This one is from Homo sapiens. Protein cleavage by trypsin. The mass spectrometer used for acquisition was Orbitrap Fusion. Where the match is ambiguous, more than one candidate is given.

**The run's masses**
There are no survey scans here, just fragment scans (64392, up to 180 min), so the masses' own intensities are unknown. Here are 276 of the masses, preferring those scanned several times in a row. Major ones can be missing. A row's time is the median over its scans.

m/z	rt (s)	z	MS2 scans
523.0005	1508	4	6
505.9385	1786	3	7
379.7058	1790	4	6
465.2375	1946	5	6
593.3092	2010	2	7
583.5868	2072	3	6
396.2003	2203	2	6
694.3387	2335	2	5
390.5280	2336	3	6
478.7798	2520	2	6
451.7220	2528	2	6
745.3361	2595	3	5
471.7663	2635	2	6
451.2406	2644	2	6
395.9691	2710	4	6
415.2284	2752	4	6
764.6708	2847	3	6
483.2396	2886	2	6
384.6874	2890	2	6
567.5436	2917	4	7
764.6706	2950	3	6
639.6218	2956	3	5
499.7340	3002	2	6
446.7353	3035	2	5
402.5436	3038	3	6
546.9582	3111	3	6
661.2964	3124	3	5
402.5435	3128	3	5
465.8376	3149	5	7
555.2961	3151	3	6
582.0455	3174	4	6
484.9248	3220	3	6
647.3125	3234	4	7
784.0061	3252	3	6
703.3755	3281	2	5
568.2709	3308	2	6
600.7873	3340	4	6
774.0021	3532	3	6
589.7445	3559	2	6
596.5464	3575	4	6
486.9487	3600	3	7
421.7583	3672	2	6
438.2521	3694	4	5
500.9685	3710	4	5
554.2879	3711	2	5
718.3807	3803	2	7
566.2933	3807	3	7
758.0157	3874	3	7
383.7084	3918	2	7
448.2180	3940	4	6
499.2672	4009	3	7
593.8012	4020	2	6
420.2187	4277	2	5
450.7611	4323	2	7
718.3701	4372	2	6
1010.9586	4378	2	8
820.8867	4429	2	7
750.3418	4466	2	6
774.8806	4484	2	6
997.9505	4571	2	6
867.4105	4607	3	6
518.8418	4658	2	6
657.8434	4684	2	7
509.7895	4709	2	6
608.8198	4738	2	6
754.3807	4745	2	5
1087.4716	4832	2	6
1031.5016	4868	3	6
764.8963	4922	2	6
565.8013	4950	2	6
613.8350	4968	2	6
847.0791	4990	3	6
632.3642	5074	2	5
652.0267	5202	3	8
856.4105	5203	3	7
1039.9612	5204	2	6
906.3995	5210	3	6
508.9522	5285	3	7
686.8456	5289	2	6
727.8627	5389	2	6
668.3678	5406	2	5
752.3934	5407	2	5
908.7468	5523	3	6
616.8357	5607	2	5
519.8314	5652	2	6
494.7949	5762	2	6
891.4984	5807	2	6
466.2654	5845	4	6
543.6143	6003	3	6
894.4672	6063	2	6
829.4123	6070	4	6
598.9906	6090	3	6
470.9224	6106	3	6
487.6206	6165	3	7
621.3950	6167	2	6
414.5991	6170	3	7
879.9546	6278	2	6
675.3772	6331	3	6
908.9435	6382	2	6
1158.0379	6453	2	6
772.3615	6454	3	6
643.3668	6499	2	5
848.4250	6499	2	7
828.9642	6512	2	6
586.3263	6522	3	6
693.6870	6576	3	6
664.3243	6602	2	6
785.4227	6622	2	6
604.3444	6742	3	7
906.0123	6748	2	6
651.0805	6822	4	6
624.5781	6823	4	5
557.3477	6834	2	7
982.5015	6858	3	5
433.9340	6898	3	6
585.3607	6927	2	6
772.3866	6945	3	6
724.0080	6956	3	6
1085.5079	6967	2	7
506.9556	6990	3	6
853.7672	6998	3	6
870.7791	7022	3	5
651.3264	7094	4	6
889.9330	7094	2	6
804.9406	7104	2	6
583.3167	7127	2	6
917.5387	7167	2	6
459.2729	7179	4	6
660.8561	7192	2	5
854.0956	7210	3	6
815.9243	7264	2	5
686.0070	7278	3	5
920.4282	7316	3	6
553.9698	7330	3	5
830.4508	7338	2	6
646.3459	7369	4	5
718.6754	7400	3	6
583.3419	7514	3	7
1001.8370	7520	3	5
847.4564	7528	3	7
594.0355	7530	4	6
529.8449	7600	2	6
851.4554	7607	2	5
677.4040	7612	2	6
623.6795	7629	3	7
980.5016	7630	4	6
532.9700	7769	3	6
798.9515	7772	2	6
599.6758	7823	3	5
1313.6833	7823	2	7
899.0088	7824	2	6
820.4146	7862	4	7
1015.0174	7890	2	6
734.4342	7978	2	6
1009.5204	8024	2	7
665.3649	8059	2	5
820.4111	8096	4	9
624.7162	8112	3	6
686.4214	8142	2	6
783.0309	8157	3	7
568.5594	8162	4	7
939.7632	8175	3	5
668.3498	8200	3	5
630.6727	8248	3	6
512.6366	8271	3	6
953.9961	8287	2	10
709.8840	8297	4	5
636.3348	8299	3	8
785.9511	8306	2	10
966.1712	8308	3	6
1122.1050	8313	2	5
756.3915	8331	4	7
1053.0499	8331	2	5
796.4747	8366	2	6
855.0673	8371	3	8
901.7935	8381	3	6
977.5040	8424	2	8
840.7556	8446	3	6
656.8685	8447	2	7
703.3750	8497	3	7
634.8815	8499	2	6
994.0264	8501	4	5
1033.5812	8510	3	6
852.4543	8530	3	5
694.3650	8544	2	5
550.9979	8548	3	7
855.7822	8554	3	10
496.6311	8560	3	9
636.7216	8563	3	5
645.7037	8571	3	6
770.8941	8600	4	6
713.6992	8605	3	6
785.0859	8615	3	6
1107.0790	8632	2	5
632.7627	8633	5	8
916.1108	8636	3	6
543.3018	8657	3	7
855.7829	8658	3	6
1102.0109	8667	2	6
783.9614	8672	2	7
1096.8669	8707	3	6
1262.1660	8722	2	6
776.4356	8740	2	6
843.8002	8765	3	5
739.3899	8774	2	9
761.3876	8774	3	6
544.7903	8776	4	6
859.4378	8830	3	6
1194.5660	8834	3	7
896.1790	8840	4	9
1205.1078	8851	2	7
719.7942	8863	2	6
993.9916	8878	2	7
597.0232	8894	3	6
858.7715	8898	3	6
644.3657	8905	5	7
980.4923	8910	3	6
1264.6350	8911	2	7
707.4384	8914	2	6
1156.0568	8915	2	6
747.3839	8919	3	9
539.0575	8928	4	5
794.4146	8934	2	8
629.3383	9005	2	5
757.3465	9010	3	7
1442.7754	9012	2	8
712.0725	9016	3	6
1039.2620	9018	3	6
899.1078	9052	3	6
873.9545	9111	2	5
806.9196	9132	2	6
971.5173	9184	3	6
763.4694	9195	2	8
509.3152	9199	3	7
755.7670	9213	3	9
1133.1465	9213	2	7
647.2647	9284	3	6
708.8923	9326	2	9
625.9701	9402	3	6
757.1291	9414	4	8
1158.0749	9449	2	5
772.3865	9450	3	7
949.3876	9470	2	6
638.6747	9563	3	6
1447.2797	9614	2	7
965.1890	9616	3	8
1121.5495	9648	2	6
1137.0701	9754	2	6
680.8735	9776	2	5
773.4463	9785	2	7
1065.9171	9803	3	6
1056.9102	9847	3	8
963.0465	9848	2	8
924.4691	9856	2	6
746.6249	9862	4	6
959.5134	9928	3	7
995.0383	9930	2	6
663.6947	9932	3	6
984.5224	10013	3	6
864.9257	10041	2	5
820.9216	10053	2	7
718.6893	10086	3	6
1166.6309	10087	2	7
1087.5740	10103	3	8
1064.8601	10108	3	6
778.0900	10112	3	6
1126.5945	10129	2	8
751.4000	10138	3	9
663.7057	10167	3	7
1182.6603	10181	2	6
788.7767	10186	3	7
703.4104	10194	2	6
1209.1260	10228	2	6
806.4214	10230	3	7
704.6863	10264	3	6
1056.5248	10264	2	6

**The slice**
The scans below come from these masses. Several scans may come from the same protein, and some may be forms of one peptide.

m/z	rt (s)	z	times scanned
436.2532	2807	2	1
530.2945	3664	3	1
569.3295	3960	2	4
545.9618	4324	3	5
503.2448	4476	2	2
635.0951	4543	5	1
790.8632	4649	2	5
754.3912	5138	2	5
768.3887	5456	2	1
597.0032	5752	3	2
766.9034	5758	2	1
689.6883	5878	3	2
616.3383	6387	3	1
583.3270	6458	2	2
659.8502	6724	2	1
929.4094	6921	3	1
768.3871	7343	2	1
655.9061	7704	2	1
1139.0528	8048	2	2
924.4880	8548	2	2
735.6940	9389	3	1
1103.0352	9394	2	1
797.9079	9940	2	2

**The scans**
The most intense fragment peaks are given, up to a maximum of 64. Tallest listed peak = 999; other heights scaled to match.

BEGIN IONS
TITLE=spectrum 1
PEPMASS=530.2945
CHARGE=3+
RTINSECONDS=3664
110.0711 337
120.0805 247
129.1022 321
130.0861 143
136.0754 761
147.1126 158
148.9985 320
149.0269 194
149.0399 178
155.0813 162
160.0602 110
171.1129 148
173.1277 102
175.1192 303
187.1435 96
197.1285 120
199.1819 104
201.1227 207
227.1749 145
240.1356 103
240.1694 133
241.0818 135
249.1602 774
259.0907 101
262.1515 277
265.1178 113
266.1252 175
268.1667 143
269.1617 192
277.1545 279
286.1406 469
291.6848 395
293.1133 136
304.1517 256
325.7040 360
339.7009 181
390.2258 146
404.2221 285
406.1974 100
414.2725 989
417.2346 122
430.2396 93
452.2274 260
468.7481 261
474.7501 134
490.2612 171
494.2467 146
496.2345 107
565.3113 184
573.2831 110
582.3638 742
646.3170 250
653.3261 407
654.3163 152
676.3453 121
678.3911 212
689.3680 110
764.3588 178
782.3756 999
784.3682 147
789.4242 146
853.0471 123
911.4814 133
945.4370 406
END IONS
Rank 1: HQK[+58.0055]IIEEAPAPGIK 75% / none of these 25%
Peak identities:
110.0711  immonium H
129.1022  y1-H2O
130.0861  y1-NH3
147.1126  y1
240.1356  internal-APA
266.1252  b2
268.1667  internal-PGI
291.6848  y6++
339.7009  b5++
404.2221  b6++
414.2725  y4
452.2274  b3
468.7481  b7++
565.3113  b4
582.3638  y6
678.3911  b5
789.4242  b6-H2O
911.4814  y9

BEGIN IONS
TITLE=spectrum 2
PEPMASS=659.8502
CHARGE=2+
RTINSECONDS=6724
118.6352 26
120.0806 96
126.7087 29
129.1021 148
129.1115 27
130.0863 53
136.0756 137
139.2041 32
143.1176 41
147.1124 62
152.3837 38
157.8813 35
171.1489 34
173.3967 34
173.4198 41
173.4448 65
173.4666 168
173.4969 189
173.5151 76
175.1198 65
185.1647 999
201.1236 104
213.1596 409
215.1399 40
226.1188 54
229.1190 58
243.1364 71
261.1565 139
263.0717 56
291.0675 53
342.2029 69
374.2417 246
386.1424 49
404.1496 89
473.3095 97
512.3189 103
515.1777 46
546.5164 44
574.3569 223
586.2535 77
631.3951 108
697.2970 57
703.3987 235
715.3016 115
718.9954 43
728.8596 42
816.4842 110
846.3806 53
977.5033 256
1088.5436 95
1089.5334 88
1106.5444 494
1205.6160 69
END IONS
Rank 1: LVEC[+58.0055]LETVLNK 99%
Peak identities:
129.1021  y1-H2O
130.0863  y1-NH3
147.1124  y1
185.1647  a2
201.1236  internal-TV
213.1596  b2
215.1399  internal-LE-CO
229.1190  internal-VE
243.1364  internal-LE
261.1565  y2
263.0717  internal-EC[+58.0055]-CO
291.0675  internal-EC[+58.0055]
342.2029  b3
374.2417  y3
404.1496  internal-EC[+58.0055]L
473.3095  y4
574.3569  y5
703.3987  y6
816.4842  y7
846.3806  b7
977.5033  y8
1088.5436  y9-H2O
1106.5444  y9
1205.6160  y10

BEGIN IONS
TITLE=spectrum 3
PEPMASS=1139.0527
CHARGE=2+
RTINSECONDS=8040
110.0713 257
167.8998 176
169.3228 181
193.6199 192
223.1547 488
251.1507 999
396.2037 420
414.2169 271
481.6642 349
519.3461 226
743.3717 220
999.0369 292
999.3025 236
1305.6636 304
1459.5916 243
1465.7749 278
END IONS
Rank 1: HLYTLDGGDIINALC[+58.0055]FSPNR 60% / none of these 40%
Peak identities:
110.0713  immonium H
223.1547  a2
251.1507  b2
396.2037  b3-H2O
414.2169  b3
743.3717  b6
1305.6636  y11

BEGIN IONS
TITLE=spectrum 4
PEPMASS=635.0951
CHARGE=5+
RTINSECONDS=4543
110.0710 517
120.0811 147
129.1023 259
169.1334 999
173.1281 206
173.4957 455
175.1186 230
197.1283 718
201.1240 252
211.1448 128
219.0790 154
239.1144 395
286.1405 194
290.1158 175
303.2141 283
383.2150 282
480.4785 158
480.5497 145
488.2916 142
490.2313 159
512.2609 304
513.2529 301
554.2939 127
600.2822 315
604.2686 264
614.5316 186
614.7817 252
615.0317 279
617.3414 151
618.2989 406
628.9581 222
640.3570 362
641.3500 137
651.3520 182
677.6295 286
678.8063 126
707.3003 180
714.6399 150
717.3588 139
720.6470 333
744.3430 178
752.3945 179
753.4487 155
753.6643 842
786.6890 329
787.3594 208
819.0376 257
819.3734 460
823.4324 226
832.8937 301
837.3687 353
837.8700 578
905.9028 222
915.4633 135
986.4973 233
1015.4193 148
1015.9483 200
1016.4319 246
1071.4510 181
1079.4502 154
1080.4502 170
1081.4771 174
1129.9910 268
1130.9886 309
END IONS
Rank 1: SIM[+15.9949]AAAGVPVVEGYHGEDQSDQC[+58.0055]LKEHAR 99%
Peak identities:
110.0710  immonium H
169.1334  internal-VP-CO
173.1281  a2
175.1186  y1
197.1283  internal-VP
201.1240  b2
219.0790  internal-M[+15.9949]A
286.1405  internal-VEG
383.2150  y3
490.2313  b5
512.2609  y4
513.2529  y8-NH3++
554.2939  b7-CH4SO
600.2822  b7-H2O
604.2686  y15+++
618.2989  b7
640.3570  y5
677.6295  y17+++
717.3588  b8
720.6470  y18+++
744.3430  y12++
753.4487  y6
753.6643  y19+++
786.6890  y20+++
819.0376  y21+++
819.3734  y21+++ 13C
837.3687  y14++
837.8700  y14++ 13C
905.9028  y15++
1015.9483  y17++
1071.4510  y18-H2O++
1080.4502  y18++
1129.9910  y19++

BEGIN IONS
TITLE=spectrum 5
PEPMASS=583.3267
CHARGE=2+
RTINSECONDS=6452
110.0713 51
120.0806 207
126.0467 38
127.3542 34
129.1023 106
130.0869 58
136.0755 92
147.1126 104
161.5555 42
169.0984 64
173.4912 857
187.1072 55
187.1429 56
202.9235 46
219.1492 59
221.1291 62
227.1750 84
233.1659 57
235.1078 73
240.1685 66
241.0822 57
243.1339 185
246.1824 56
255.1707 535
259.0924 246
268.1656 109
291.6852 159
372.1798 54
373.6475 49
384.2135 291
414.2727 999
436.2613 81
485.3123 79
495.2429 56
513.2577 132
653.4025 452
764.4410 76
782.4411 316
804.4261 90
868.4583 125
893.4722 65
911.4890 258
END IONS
Rank 1: [+27.9949]-IIEEAPAPGIK 85% / none of these 15%
Peak identities:
129.1023  y1-H2O
130.0869  y1-NH3
147.1126  y1
169.0984  internal-AP
227.1750  a2
241.0822  internal-EE-H2O
243.1339  internal-IE
255.1707  b2
259.0924  internal-EE
268.1656  internal-PGI
291.6852  y6++
372.1798  internal-IEE
384.2135  b3
414.2727  y4
485.3123  y5
495.2429  b4-H2O
513.2577  b4
653.4025  y7
764.4410  y8-H2O
782.4411  y8
893.4722  y9-H2O
911.4890  y9

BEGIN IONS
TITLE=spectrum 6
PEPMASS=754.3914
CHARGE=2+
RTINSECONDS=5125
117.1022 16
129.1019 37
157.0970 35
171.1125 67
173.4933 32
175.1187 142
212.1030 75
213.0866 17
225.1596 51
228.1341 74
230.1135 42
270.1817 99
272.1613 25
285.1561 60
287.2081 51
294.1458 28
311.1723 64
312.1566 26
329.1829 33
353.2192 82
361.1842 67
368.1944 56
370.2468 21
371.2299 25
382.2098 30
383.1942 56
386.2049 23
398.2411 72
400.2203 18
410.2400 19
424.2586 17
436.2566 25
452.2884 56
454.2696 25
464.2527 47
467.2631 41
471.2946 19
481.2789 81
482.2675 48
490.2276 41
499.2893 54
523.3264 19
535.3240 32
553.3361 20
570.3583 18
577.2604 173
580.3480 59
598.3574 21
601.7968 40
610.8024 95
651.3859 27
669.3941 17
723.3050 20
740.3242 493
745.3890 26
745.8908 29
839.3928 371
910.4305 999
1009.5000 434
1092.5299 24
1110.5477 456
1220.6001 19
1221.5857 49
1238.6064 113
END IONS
Rank 1: LGVQTVAVYSEADR 99%
Peak identities:
129.1019  internal-GV-CO
157.0970  internal-GV
171.1125  b2
175.1187  y1
212.1030  internal-QT-H2O
228.1341  internal-VQ
230.1135  internal-QT
270.1817  b3
272.1613  internal-TVA
285.1561  internal-GVQ
311.1723  internal-VQT-H2O
329.1829  internal-VQT
361.1842  y3
370.2468  a4
371.2299  internal-TVAV
386.2049  internal-GVQT
398.2411  b4
400.2203  internal-QTVA
471.2946  a5
481.2789  b5-H2O
482.2675  b5-NH3
490.2276  y4
499.2893  b5
577.2604  y5
580.3480  b6-H2O
598.3574  b6
610.8024  y11-H2O++
651.3859  b7-H2O
669.3941  b7
740.3242  y6
745.3890  precursor-H2O++
745.8908  precursor-H2O++ 13C
839.3928  y7
910.4305  y8
1009.5000  y9
1092.5299  y10-H2O
1110.5477  y10
1220.6001  y11-H2O
1221.5857  y11-NH3
1238.6064  y11

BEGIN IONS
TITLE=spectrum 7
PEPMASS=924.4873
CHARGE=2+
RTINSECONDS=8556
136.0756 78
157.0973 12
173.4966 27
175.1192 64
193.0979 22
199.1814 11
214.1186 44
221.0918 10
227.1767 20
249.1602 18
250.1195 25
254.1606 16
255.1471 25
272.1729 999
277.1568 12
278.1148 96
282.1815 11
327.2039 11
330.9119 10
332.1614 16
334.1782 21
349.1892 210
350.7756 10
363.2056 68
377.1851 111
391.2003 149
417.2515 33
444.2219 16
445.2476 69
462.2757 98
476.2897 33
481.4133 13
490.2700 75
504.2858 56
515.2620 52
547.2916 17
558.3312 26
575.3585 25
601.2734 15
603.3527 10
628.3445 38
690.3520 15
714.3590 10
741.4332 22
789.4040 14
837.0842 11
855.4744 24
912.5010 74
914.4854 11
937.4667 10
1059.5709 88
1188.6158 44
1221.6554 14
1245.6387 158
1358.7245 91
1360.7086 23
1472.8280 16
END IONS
Rank 1: VGGYILGEFGNLIAGDPR 99%
Peak identities:
136.0756  immonium Y
157.0973  b2
175.1192  y1
193.0979  internal-GY-CO
199.1814  internal-IL-CO
214.1186  b3
221.0918  internal-GY
227.1767  internal-IL
249.1602  internal-YI-CO
254.1606  y2-H2O
255.1471  y2-NH3
272.1729  y2
277.1568  internal-YI
278.1148  internal-GGY
334.1782  internal-GYI
349.1892  a4
377.1851  b4
391.2003  internal-GGYI
444.2219  y4
462.2757  a5
490.2700  b5
515.2620  y5
575.3585  a6
603.3527  b6
628.3445  y6
741.4332  y7
789.4040  b8
855.4744  y8
912.5010  y9
1059.5709  y10
1188.6158  y11
1245.6387  y12
1358.7245  y13

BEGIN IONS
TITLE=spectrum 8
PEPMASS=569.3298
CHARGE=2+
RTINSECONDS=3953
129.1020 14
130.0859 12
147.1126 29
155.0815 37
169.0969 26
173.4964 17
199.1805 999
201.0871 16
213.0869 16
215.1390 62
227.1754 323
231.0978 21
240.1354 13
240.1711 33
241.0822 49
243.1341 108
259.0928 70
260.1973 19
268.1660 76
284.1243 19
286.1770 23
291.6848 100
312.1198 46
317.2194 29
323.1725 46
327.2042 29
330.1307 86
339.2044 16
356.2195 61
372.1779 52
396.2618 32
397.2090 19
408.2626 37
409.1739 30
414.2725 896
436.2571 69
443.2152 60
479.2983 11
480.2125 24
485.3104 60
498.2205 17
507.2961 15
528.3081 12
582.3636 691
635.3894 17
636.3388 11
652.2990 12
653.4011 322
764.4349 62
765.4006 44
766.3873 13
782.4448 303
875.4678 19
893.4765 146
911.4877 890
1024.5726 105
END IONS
Relative to scan 5, this peptide measures about 27.99 Da lighter. The peaks in common include that scan's y1, y4, y5, y6++, y7, y8 and y9. Shifted by that mass: scan 5's b2 to 227.1754, b3 to 356.2195.
Rank 1: IIEEAPAPGIK 99%
Peak identities:
129.1020  y1-H2O
130.0859  y1-NH3
147.1126  y1
155.0815  internal-PG
169.0969  internal-AP
199.1805  a2
201.0871  internal-EA
215.1390  internal-IE-CO
227.1754  b2
231.0978  internal-EE-CO
240.1354  internal-APA
241.0822  internal-EE-H2O
243.1341  internal-IE
259.0928  internal-EE
260.1973  y2
268.1660  internal-PGI
291.6848  y6++
312.1198  internal-EEA-H2O
317.2194  y3
323.1725  internal-PAPG
327.2042  y7++
330.1307  internal-EEA
339.2044  internal-APGI
356.2195  b3
372.1779  internal-IEE
396.2618  y4-H2O
414.2725  y4
436.2571  internal-PAPGI
443.2152  internal-IEEA
485.3104  y5
582.3636  y6
653.4011  y7
764.4349  y8-H2O
782.4448  y8
893.4765  y9-H2O
911.4877  y9
1024.5726  y10

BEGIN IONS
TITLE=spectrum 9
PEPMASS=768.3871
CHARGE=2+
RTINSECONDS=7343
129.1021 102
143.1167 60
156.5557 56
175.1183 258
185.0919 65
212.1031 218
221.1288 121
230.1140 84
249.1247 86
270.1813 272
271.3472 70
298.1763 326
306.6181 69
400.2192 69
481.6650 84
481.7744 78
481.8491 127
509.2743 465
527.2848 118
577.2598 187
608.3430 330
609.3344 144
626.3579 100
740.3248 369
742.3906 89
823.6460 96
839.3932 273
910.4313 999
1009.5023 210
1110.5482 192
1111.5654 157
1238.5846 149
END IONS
Against scan 6, this peptide measures about 27.99 Da heavier. Recurring here: that scan's y1, y5, y6, y7, y8, y9 and y10. Shifted by that mass: that scan's b3 to 298.1763, b5 to 527.2848, b6 to 626.3579.
Rank 1: [+27.9949]-LGVQTVAVYSEADR 85% / none of these 15%
Peak identities:
175.1183  y1
212.1031  internal-QT-H2O
230.1140  internal-QT
270.1813  a3
298.1763  b3
400.2192  internal-QTVA
509.2743  b5-H2O
527.2848  b5
577.2598  y5
608.3430  b6-H2O
626.3579  b6
740.3248  y6
839.3932  y7
910.4313  y8
1009.5023  y9
1110.5482  y10

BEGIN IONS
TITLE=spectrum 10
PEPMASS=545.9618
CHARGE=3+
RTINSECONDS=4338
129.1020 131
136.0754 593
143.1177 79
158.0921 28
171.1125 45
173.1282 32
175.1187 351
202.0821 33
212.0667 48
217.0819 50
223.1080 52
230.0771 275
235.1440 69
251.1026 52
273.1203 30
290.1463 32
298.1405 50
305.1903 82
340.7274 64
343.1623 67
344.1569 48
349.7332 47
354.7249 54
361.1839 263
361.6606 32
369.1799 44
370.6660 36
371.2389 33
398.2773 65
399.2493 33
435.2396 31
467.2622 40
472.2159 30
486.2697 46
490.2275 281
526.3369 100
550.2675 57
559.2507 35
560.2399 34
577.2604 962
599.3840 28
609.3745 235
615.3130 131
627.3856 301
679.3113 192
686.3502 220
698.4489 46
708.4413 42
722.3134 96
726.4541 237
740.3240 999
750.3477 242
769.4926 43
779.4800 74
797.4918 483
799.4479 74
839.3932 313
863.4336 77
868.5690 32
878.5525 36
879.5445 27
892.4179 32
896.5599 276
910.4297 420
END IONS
Relative to scan 6, this peptide measures about 128.10 Da heavier. The peaks in common include scan 6's y1, y3, y4, y5, y6, y7 and y8. Moved by the same mass: that scan's b3 to 398.2773 (b4 here), b4 to 526.3369 (b5 here), b5 to 627.3856 (b6 here), b6 to 726.4541 (b7 here), b7 to 797.4918 (b8 here).
Rank 1: KLGVQTVAVYSEADR 99%
Peak identities:
136.0754  immonium Y
143.1177  internal-LG-CO
158.0921  y1-NH3
171.1125  internal-LG
175.1187  y1
217.0819  internal-SE
223.1080  internal-YS-CO
251.1026  internal-YS
273.1203  y2-NH3
290.1463  y2
305.1903  b6-H2O++
344.1569  y3-NH3
354.7249  b7-H2O++
361.1839  y3
361.6606  y6-H2O++
370.6660  y6++
398.2773  b4
399.2493  b8++
472.2159  y4-H2O
490.2275  y4
526.3369  b5
559.2507  y5-H2O
577.2604  y5
609.3745  b6-H2O
627.3856  b6
708.4413  b7-H2O
722.3134  y6-H2O
726.4541  b7
740.3240  y6
769.4926  a8
779.4800  b8-H2O
797.4918  b8
839.3932  y7
868.5690  a9
878.5525  b9-H2O
892.4179  y8-H2O
896.5599  b9
910.4297  y8
Likely interfering peptide: DNLAEDIM[+15.9949]R (2+, m/z 546.75): b2 230.0771, b3 343.1623, y3 435.2396, y4 550.2675, y5 679.3113, y6 750.3477, y7 863.4336

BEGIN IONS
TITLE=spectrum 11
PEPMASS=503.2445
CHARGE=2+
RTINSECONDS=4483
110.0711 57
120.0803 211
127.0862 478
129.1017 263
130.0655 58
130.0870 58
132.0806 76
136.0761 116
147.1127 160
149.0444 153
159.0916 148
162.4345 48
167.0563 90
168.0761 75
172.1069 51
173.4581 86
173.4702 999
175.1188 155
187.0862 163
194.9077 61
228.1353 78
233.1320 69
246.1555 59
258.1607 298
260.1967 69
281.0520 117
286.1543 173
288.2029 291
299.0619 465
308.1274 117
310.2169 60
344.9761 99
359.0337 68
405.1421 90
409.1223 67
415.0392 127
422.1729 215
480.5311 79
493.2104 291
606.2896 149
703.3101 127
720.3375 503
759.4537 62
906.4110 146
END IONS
Rank 1: VWNLANC[+58.0055]K 99%
Peak identities:
129.1017  y1-H2O
130.0870  y1-NH3
147.1127  y1
159.0916  immonium W
258.1607  a2
286.1543  b2
308.1274  y2
405.1421  y3-NH3
422.1729  y3
493.2104  y4
606.2896  y5
703.3101  y6-NH3
720.3375  y6
906.4110  y7

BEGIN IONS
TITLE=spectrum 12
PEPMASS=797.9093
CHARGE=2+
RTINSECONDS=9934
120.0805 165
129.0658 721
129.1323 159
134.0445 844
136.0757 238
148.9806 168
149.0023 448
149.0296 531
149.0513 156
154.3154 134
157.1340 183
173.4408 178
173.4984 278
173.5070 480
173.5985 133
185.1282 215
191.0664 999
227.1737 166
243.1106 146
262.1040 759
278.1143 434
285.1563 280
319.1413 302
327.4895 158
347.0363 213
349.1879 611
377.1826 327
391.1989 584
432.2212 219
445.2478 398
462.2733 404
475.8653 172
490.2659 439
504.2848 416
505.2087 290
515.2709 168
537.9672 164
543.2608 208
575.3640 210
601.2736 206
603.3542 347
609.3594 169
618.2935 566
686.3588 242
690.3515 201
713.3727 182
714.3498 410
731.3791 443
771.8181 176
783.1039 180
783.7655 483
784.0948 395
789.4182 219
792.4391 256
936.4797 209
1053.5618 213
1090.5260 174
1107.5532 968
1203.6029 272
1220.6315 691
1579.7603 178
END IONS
Compared with scan 7, this peptide measures about 253.16 Da lighter. Shared peaks include that scan's b4, b5, b6 and b8. Moved by the same mass: scan 7's y4 to 191.0664 (y2 here), y5 to 262.1040 (y3 here).
Rank 1: VGGYILGEFGNLIAGD 99%
Peak identities:
120.0805  immonium F
134.0445  y1
136.0757  immonium Y
191.0664  y2
262.1040  y3
278.1143  internal-GGY
285.1563  internal-GNL
319.1413  internal-FGN
349.1879  a4
377.1826  b4
391.1989  internal-GGYI
432.2212  internal-FGNL
462.2733  a5
490.2659  b5
603.3542  b6
789.4182  b8
936.4797  b9
1090.5260  b11-NH3
1107.5532  b11
1203.6029  b12-NH3
1220.6315  b12

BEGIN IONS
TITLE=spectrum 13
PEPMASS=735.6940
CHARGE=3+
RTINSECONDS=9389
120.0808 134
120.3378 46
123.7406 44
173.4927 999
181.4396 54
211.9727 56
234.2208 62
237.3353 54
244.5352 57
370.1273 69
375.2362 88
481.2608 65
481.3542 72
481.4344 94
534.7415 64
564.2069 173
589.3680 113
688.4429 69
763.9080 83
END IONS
Rank 1: [-17.0265]-QEEFFNLSHC[+58.0055]QLVTLISR 60% / none of these 40%
Peak identities:
120.0808  immonium F
370.1273  b3
375.2362  y3
589.3680  y5
688.4429  y6

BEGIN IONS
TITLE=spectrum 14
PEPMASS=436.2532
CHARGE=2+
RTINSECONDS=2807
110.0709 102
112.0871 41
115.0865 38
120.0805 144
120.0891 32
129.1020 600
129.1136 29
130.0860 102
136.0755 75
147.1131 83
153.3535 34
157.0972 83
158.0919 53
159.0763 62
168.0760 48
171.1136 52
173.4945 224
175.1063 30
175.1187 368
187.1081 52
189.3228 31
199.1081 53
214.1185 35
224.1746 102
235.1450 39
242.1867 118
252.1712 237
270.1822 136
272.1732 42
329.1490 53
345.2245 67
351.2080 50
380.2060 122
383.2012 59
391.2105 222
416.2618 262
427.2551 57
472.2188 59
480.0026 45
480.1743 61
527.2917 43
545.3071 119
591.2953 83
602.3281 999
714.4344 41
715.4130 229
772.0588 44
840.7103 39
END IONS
Rank 1: [+27.9949]-KLGEAAVR 85% / none of these 15%
Peak identities:
112.0871  immonium R-NH3
129.1020  a1
129.1136  immonium R
157.0972  b1
158.0919  y1-NH3
171.1136  internal-LG
175.1187  y1
242.1867  a2
252.1712  b2-H2O
270.1822  b2
329.1490  internal-GEAA
345.2245  y3
416.2618  y4
427.2551  precursor-H2O++
527.2917  b5
545.3071  y5
602.3281  y6
715.4130  y7

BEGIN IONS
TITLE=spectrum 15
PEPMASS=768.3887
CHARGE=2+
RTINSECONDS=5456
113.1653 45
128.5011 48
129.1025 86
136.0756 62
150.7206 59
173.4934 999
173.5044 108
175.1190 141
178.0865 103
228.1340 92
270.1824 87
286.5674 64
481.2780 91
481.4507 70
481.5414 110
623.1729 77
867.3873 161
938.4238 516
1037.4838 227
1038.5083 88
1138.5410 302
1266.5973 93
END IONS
Rank 1: LGVQTVAVYS[+27.9949]EADR 35% / none of these 65%
Peak identities:
136.0756  immonium Y
175.1190  y1
228.1340  internal-VQ
270.1824  b3
481.2780  b5-H2O
867.3873  y7
938.4238  y8
1037.4838  y9
1138.5410  y10
1266.5973  y11

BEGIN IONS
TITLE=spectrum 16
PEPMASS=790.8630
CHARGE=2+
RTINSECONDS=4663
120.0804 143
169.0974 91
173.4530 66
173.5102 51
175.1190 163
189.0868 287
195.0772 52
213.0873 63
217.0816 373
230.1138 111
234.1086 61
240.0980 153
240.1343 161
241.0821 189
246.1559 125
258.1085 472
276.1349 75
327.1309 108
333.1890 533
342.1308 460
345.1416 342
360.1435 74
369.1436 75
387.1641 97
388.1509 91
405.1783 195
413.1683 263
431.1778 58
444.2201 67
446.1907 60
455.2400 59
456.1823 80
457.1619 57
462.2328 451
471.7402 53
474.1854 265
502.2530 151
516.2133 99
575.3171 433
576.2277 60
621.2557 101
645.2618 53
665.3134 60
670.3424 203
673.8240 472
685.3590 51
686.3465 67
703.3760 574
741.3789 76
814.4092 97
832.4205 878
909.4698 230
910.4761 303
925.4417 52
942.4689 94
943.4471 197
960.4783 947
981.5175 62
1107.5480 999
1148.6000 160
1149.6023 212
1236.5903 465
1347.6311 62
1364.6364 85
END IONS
Rank 1: SEQEFQEQLESAR 99%
Peak identities:
120.0804  immonium F
175.1190  y1
189.0868  a2
217.0816  b2
230.1138  internal-EQ-CO
240.0980  internal-EQ-H2O
246.1559  y2
258.1085  internal-EQ
276.1349  internal-FQ
327.1309  b3-H2O
333.1890  y3
345.1416  b3
405.1783  internal-QEF
444.2201  y4-H2O
446.1907  a4
457.1619  b4-NH3
462.2328  y4
471.7402  y8-H2O++
474.1854  b4
575.3171  y5
621.2557  b5
673.8240  y11-H2O++
685.3590  y6-H2O
686.3465  y6-NH3
703.3760  y6
814.4092  y7-H2O
832.4205  y7
942.4689  y8-H2O
943.4471  y8-NH3
960.4783  y8
1107.5480  y9
1236.5903  y10
1347.6311  y11-NH3

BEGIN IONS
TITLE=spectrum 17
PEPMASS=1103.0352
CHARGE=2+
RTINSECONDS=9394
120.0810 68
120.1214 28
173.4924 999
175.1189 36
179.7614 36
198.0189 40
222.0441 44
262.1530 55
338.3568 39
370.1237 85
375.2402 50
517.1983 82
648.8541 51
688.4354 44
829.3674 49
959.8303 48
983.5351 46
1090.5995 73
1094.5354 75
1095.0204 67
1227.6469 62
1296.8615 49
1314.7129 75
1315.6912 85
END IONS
Rank 1: [-17.0265]-QEEFFNLSHC[+58.0055]QLVTLISR 90%
Peak identities:
120.0810  immonium F
175.1189  y1
262.1530  y2
370.1237  b3
375.2402  y3
517.1983  b4
688.4354  y6
1090.5995  y9
1094.5354  precursor-NH3++
1227.6469  y10

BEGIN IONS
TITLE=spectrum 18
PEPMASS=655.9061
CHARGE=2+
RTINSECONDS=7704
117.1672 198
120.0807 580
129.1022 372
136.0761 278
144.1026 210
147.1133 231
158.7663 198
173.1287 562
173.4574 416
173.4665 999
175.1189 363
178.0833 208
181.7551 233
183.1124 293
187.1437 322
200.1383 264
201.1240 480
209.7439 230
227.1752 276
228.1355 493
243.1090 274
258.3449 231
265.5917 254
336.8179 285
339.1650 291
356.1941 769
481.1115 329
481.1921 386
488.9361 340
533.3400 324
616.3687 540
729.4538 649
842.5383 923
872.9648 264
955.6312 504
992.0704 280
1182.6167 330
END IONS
Rank 1: LNQILLNLLEK 99%
Peak identities:
129.1022  y1-H2O
147.1133  y1
200.1383  a2
228.1355  b2
339.1650  b3-NH3
356.1941  b3
533.3400  y9-H2O++
616.3687  y5
729.4538  y6
842.5383  y7
955.6312  y8

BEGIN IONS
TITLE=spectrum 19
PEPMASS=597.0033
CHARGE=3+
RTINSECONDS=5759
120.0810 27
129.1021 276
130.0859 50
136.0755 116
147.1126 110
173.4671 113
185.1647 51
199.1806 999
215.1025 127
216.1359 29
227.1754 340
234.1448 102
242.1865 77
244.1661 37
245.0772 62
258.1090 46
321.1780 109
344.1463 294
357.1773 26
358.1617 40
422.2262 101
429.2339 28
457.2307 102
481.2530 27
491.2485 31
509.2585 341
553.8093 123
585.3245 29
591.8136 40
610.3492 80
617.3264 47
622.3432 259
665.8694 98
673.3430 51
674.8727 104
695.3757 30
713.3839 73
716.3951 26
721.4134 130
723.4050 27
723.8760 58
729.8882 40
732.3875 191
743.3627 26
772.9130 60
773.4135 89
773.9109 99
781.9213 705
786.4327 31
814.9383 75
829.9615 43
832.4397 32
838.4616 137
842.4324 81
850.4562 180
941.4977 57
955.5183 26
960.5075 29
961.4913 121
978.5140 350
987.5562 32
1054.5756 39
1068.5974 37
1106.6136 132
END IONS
Rank 1: IIVDELKQEVISTSSK 99%
Peak identities:
129.1021  y1-H2O
130.0859  y1-NH3
147.1126  y1
199.1806  a2
215.1025  internal-VD
216.1359  y2-H2O
227.1754  b2
234.1448  y2
242.1865  internal-LK
245.0772  internal-DE
258.1090  internal-QE
321.1780  y3
344.1463  internal-VDE
357.1773  internal-QEV
358.1617  internal-DEL
422.2262  y4
429.2339  internal-EVIS
457.2307  internal-IVDE
491.2485  y5-H2O
509.2585  y5
553.8093  y10++
610.3492  y11++
622.3432  y6
665.8694  y12-H2O++
674.8727  y12++
721.4134  y7
723.8760  y13-NH3++
732.3875  y13++
772.9130  y14-H2O++
773.4135  y14-NH3++
773.9109  y14-NH3++ 13C
781.9213  y14++
832.4397  y8-H2O
838.4616  y15++
850.4562  y8
960.5075  y9-H2O
961.4913  y9-NH3
978.5140  y9
1068.5974  b9
1106.6136  y10

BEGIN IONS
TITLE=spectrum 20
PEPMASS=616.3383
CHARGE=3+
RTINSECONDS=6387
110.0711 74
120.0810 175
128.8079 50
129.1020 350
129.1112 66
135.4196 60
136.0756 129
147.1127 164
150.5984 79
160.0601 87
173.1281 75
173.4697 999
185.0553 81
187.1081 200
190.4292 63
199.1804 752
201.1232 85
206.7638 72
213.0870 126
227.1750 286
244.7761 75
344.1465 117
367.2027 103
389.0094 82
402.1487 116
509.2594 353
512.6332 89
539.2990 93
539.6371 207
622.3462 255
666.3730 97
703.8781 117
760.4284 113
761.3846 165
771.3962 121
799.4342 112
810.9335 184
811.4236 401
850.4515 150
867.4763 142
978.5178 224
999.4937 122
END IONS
Compared with scan 19, the neutral mass is about 58.01 Da heavier. Recurring here: that scan's b2, y1, y5, y6, y8 and y9. Shifted by that mass, divided by the ion's charge: that scan's y12++ to 703.8781, y13++ to 761.3846, y14++ to 810.9335, y15++ to 867.4763.
Rank 1: IIVDELK[+58.0055]QEVISTSSK 70% / none of these 30%
Peak identities:
129.1020  y1-H2O
147.1127  y1
199.1804  a2
227.1750  b2
344.1465  internal-VDE
509.2594  y5
622.3462  y6
703.8781  y12++
761.3846  y13++
810.9335  y14++
850.4515  y8
867.4763  y15++
978.5178  y9

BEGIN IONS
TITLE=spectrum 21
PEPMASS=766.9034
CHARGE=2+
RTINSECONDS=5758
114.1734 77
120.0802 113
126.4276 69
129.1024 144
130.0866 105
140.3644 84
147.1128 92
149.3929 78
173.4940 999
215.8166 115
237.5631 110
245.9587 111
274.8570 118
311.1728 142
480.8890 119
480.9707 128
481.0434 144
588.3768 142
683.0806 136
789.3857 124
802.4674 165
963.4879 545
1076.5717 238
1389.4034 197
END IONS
Rank 1: LSQQLC[+58.0055]DVTLQVK 90%
Peak identities:
129.1024  y1-H2O
130.0866  y1-NH3
147.1128  y1
311.1728  b3-H2O
588.3768  y5
802.4674  y7
963.4879  y8
1076.5717  y9

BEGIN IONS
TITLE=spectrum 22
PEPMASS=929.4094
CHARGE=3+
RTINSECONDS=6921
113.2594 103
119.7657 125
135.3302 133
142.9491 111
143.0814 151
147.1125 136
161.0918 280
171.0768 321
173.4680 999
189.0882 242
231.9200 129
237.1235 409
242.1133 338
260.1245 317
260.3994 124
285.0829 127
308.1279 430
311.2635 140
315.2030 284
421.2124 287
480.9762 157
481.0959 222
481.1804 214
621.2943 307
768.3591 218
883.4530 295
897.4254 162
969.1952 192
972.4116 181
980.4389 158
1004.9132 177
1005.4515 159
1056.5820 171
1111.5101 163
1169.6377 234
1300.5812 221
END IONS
Rank 1: TSAAQAIHPGC[+58.0055]GFLSENM[+15.9949]EFAELC[+58.0055]K 90%
Peak identities:
147.1125  y1
161.0918  a2
171.0768  b2-H2O
189.0882  b2
242.1133  b3-H2O
260.1245  b3
308.1279  y2
421.2124  y3
621.2943  y5
768.3591  y6
980.4389  y8-CH4SO

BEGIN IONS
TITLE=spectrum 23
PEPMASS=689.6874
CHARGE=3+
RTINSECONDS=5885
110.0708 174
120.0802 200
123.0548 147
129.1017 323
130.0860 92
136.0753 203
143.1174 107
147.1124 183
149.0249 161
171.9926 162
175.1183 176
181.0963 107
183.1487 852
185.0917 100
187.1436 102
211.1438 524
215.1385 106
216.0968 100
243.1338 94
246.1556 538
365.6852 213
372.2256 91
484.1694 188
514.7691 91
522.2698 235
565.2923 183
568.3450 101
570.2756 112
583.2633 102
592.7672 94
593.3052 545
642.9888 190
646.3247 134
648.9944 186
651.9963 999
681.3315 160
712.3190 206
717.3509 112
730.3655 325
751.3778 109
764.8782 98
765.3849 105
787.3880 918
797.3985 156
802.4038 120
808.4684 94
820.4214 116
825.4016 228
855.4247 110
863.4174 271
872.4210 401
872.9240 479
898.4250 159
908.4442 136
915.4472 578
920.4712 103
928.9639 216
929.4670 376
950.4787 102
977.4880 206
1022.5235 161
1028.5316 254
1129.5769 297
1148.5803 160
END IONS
Rank 1: IPLS[+27.9949]QEEITLQGHAFEAR 60% / none of these 40%
Peak identities:
110.0708  immonium H
120.0802  immonium F
175.1183  y1
183.1487  a2
187.1436  internal-IT-CO
211.1438  b2
215.1385  internal-IT
243.1338  internal-EI
246.1556  y2
365.6852  y6++
514.7691  y9++
522.2698  y4
565.2923  y10++
593.3052  y5
651.9963  y17+++
712.3190  internal-PLS[+27.9949]QEE
730.3655  y6
787.3880  y7
825.4016  b7
863.4174  y15-H2O++
872.4210  y15++
872.9240  y15++ 13C
898.4250  y8-NH3
915.4472  y8
920.4712  b8-H2O
928.9639  y16++
929.4670  y16++ 13C
977.4880  y17++
1028.5316  y9
1129.5769  y10

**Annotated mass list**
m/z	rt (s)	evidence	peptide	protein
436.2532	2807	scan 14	[+27.9949]-KLGEAAVR	MCCC1
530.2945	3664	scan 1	HQK[+58.0055]IIEEAPAPGIK (uncertain)	MCCC1, if the peptide is right
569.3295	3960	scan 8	IIEEAPAPGIK	MCCC1
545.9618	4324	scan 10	KLGVQTVAVYSEADR	MCCC1
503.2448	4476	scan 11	VWNLANC[+58.0055]K	RACK1
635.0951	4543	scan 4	SIM[+15.9949]AAAGVPVVEGYHGEDQSDQC[+58.0055]LKEHAR	MCCC1
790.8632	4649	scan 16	SEQEFQEQLESAR	MCCC1
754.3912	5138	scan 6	LGVQTVAVYSEADR	MCCC1
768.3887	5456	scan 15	LGVQTVAVYS[+27.9949]EADR (only a guess)	MCCC1, if the peptide is right
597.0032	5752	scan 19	IIVDELKQEVISTSSK	RACK1
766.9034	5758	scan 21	LSQQLC[+58.0055]DVTLQVK	KEAP1
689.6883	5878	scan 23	IPLS[+27.9949]QEEITLQGHAFEAR (uncertain)	MCCC1, if the peptide is right
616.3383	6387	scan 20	IIVDELK[+58.0055]QEVISTSSK (uncertain)	RACK1, if the peptide is right
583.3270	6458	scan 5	[+27.9949]-IIEEAPAPGIK	MCCC1
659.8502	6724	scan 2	LVEC[+58.0055]LETVLNK	AP2A1
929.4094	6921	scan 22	TSAAQAIHPGC[+58.0055]GFLSENM[+15.9949]EFAELC[+58.0055]K	MCCC1
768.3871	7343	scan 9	[+27.9949]-LGVQTVAVYSEADR	MCCC1
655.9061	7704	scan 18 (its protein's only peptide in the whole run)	LNQILLNLLEK	ASH1L (rests on one peptide)
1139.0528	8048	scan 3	HLYTLDGGDIINALC[+58.0055]FSPNR (uncertain)	RACK1, if the peptide is right
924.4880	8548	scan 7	VGGYILGEFGNLIAGDPR	AP2A1 (or a close relative)
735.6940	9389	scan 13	[-17.0265]-QEEFFNLSHC[+58.0055]QLVTLISR (uncertain)	KEAP1, if the peptide is right
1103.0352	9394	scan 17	[-17.0265]-QEEFFNLSHC[+58.0055]QLVTLISR	KEAP1
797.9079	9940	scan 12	VGGYILGEFGNLIAGD	AP2A1 (or a close relative)

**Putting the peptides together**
- Scans 2, 7 and 12: 3 peptides of AP-2 complex subunit alpha-1 (AP2A1, O95782). These scans cover residues 280-290 and 499-516 of its 977 residues. 2 of the peptides could also come from a close relative.
- Scans 4, 5, 6, 8, 9, 10, 14, 16 and 22: 7 peptides of Methylcrotonoyl-CoA carboxylase subunit alpha, mitochondrial (MCCC1, Q96RQ3). These scans cover residues 70-84, 119-143, 168-196, 220-232, 285-295 and 301-308 of its 725 residues. Scans 1, 15 and 23 may belong here too.
- Scans 11 and 19: 2 peptides of Small ribosomal subunit protein RACK1 (RACK1, P63244). These scans cover residues 176-183 and 265-280 of its 317 residues. Scans 3 and 20 may belong here too.
- Scans 17 and 21: 2 peptides of Kelch-like ECH-associated protein 1 (KEAP1, Q14145). These scans cover residues 72-84 and 217-234 of its 624 residues. Scan 13 may belong here too.